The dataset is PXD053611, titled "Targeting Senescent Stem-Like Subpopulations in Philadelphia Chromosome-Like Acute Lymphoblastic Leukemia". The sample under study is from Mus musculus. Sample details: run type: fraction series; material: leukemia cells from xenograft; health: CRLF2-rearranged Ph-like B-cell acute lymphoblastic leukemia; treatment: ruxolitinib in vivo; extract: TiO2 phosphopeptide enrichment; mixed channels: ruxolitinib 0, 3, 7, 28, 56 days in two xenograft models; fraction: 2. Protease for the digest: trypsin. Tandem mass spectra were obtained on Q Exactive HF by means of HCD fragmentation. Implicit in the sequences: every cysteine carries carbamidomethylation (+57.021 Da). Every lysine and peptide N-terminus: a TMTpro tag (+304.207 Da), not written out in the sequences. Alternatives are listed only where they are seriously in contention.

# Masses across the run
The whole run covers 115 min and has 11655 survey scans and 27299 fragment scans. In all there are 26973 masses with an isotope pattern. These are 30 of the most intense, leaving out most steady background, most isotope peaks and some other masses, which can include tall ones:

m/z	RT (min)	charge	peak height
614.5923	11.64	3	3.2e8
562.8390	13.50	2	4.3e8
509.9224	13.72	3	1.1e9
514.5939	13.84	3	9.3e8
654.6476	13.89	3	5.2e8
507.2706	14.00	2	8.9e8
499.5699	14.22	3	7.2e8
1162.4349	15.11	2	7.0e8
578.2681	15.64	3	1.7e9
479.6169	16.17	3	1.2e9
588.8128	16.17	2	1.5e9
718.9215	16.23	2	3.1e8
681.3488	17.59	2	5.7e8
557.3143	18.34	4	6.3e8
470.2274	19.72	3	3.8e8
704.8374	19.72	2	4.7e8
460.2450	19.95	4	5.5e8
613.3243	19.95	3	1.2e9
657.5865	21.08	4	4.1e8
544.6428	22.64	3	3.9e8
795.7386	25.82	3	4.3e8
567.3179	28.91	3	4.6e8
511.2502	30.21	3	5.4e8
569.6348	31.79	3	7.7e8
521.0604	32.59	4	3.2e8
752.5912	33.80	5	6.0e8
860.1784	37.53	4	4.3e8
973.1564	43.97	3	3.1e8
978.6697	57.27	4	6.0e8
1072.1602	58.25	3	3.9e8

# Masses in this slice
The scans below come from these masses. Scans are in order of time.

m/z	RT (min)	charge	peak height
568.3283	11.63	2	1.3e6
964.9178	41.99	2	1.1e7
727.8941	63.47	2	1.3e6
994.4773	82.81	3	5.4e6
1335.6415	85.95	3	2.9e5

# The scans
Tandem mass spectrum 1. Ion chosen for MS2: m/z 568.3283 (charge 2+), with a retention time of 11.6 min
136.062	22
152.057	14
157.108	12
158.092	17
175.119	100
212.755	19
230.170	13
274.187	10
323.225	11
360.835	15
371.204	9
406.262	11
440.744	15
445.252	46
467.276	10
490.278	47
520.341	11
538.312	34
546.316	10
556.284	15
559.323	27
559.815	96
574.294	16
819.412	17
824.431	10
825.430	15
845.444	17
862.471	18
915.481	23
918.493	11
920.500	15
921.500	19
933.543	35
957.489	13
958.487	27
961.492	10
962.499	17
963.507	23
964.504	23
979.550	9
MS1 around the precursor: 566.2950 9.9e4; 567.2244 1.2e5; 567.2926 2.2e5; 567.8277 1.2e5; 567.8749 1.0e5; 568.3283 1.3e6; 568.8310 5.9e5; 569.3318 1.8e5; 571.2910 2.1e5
Suggested sequence: TREGNVR
Match confidence: high, 99%
Fragment assignments:
175.119: y1
274.187: y2
445.252: y4
574.294: y5
406.262: b1
862.471: b5
157.108: y1-H2O
158.092: y1-NH3
371.204: y3-NH3
556.284: y5-H2O
845.444: b5-NH3
559.323: parent-H2O 2+
559.815: parent-NH3 2+

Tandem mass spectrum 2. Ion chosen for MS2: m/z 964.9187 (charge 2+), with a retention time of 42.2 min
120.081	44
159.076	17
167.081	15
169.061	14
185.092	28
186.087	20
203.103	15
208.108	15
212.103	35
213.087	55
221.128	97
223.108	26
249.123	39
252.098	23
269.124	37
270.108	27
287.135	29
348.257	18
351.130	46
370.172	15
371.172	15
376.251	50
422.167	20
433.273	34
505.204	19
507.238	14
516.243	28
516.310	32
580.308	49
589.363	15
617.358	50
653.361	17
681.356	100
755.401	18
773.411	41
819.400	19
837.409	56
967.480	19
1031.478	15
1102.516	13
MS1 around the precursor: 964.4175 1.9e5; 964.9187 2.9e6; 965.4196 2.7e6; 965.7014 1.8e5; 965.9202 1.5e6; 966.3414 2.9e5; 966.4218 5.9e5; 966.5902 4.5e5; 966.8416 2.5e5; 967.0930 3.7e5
Suggested sequence: AGM(+15.99)TSS(+79.97)PDATTGQTFG
Match confidence: medium, 70%
Lower-ranked matches: AGM(+15.99)TS(+79.97)SPDATTGQTFG (very low, 15%); another sequence or form (very low, 15%)
Localization is not certain.
Fragment assignments, taking the likeliest candidate:
223.108: y2
376.251: b1
433.273: b2
580.308: b3
681.356: b4
516.310: b3-CH4SO
617.358: b4-CH4SO
837.409: b6-H3PO4
348.257: a1
653.361: a4
269.124: internal TGQ-H2O
287.135: internal TGQ
120.081: immonium F

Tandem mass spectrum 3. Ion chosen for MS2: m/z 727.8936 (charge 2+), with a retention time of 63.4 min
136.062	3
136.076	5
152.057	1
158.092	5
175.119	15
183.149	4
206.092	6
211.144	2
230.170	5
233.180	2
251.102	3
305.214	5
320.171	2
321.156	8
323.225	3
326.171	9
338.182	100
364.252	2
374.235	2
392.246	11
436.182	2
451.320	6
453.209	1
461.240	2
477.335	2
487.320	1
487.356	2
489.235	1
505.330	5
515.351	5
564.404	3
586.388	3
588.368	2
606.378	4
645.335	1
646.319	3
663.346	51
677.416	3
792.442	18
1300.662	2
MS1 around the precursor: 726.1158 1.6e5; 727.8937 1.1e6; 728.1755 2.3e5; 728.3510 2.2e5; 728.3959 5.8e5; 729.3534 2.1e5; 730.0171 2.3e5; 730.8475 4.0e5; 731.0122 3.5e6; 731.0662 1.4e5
Suggested sequence: SITADPLDYR
Match confidence: high, 99%
Fragment assignments:
175.119: y1
338.182: y2
453.209: y3
663.346: y5
392.246: b1
505.330: b2
606.378: b3
677.416: b4
792.442: b5
158.092: y1-NH3
320.171: y2-H2O
321.156: y2-NH3
436.182: y3-NH3
645.335: y5-H2O
646.319: y5-NH3
487.320: b2-H2O
588.368: b3-H2O
364.252: a1
477.335: a2
183.149: internal PL-CO
211.144: internal PL
326.171: internal DPL
489.235: internal PLDY
136.076: immonium Y
305.214: tag ion

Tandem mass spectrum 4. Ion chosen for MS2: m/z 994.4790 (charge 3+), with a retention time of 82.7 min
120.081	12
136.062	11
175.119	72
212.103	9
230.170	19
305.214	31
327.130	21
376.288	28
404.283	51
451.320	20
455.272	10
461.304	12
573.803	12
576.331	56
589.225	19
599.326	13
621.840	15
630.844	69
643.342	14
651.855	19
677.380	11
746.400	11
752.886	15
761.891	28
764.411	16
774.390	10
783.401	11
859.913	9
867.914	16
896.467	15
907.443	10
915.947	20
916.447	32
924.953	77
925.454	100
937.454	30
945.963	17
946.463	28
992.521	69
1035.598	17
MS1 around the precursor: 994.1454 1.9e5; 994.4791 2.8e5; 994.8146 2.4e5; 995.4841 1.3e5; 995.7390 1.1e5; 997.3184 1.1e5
Suggested sequence: VGDTSLDPNDFDFTVTGRGS(+79.97)PSRR isolated at M+1
Match confidence: low, 40%
Lower-ranked matches: VGDTSLDPNDFDFTVTGRGSPS(+79.97)RR isolated at M+1 (very low, 25%); VGDTSLDPNDFDFT(+79.97)VTGRGSPSRR isolated at M+1 (very low, 10%); VGDTSLDPNDFDFTVT(+79.97)GRGSPSRR isolated at M+1 (very low, 10%)
Localization is not certain.
Fragment assignments, taking the likeliest candidate:
175.119: y1
404.283: b1
461.304: b2
576.331: b3
677.380: b4
764.411: b5
992.521: b7
651.855: y12-H3PO4 2+
945.963: y17-H3PO4 2+
746.400: b5-H2O
376.288: a1
327.130: internal DPN
589.225: internal PNDFD
120.081: immonium F
305.214: tag ion
946.463: y17-H3PO4 2+ iso1

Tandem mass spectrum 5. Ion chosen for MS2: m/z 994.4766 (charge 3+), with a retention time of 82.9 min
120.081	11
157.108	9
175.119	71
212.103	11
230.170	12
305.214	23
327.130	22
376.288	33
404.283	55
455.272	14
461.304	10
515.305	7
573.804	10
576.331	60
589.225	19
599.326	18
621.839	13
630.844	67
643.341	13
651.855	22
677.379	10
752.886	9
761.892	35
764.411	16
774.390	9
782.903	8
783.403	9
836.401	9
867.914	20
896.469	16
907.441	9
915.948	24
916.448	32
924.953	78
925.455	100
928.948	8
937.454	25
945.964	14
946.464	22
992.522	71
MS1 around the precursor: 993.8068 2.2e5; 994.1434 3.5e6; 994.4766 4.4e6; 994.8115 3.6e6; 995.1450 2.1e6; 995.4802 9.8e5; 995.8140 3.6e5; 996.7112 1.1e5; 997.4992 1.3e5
Suggested sequence: VGDTSLDPNDFDFTVTGRGS(+79.97)PSRR isolated at M+1
Match confidence: low, 55%
Lower-ranked matches: VGDTSLDPNDFDFT(+79.97)VTGRGSPSRR isolated at M+1 (very low, 15%); VGDTSLDPNDFDFTVT(+79.97)GRGSPSRR isolated at M+1 (very low, 15%); VGDTSLDPNDFDFTVTGRGSPS(+79.97)RR isolated at M+1 (very low, 5%)
Localization is not certain.
Fragment assignments, taking the likeliest candidate:
175.119: y1
515.305: y4
404.283: b1
461.304: b2
576.331: b3
677.379: b4
764.411: b5
992.522: b7
157.108: y1-H2O
651.855: y12-H3PO4 2+
782.903: y14-H3PO4 2+
945.964: y17-H3PO4 2+
376.288: a1
327.130: internal DPN
589.225: internal PNDFD
120.081: immonium F
305.214: tag ion
783.403: y14-H3PO4 2+ iso1
946.464: y17-H3PO4 2+ iso1

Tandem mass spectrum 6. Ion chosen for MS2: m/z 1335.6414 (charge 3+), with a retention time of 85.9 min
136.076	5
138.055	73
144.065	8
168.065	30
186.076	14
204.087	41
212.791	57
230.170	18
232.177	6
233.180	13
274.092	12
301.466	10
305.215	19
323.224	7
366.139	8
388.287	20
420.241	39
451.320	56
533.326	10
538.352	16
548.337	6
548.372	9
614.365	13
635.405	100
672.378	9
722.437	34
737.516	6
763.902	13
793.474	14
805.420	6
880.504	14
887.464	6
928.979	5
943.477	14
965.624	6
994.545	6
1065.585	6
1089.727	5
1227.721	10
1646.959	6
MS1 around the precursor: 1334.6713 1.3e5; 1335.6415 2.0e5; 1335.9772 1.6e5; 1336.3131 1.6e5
Suggested sequence: DIKFDDS(+79.97)DTEQIAEEGDDNLANSASPSK isolated at M+1
Match confidence: low, 60%
Lower-ranked matches: DIKFDDS(+79.97)DTEQ(+0.98)IAEEGDDNLANSASPSK (very low, 15%); DIKFDDS(+79.97)DTEQIAEEGDDN(+0.98)LANSASPSK (very low, 10%); another sequence or form (very low, 15%)
A deamidated peptide is hard to tell from a heavier isotope of the unmodified one.
Fragment assignments, taking the likeliest candidate:
451.320: y1
538.352: y2
635.405: y3
722.437: y4
793.474: y5
880.504: y6
994.545: y7
1065.585: y8
420.241: b1
533.326: b2
965.624: b3
1227.721: b5
614.365: b5 2+
548.337: b4-NH3 2+
763.902: b8-H3PO4 2+
305.215: tag ion

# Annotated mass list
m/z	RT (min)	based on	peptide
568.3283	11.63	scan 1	TREGNVR
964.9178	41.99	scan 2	AGM(+15.99)TSS(+79.97)PDATTGQTFG (site uncertain)
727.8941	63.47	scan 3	SITADPLDYR
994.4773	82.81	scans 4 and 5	VGDTSLDPNDFDFTVTGRGS(+79.97)PSRR isolated at M+1 (site uncertain)
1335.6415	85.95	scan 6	DIKFDDS(+79.97)DTEQIAEEGDDNLANSASPSK isolated at M+1 (uncertain)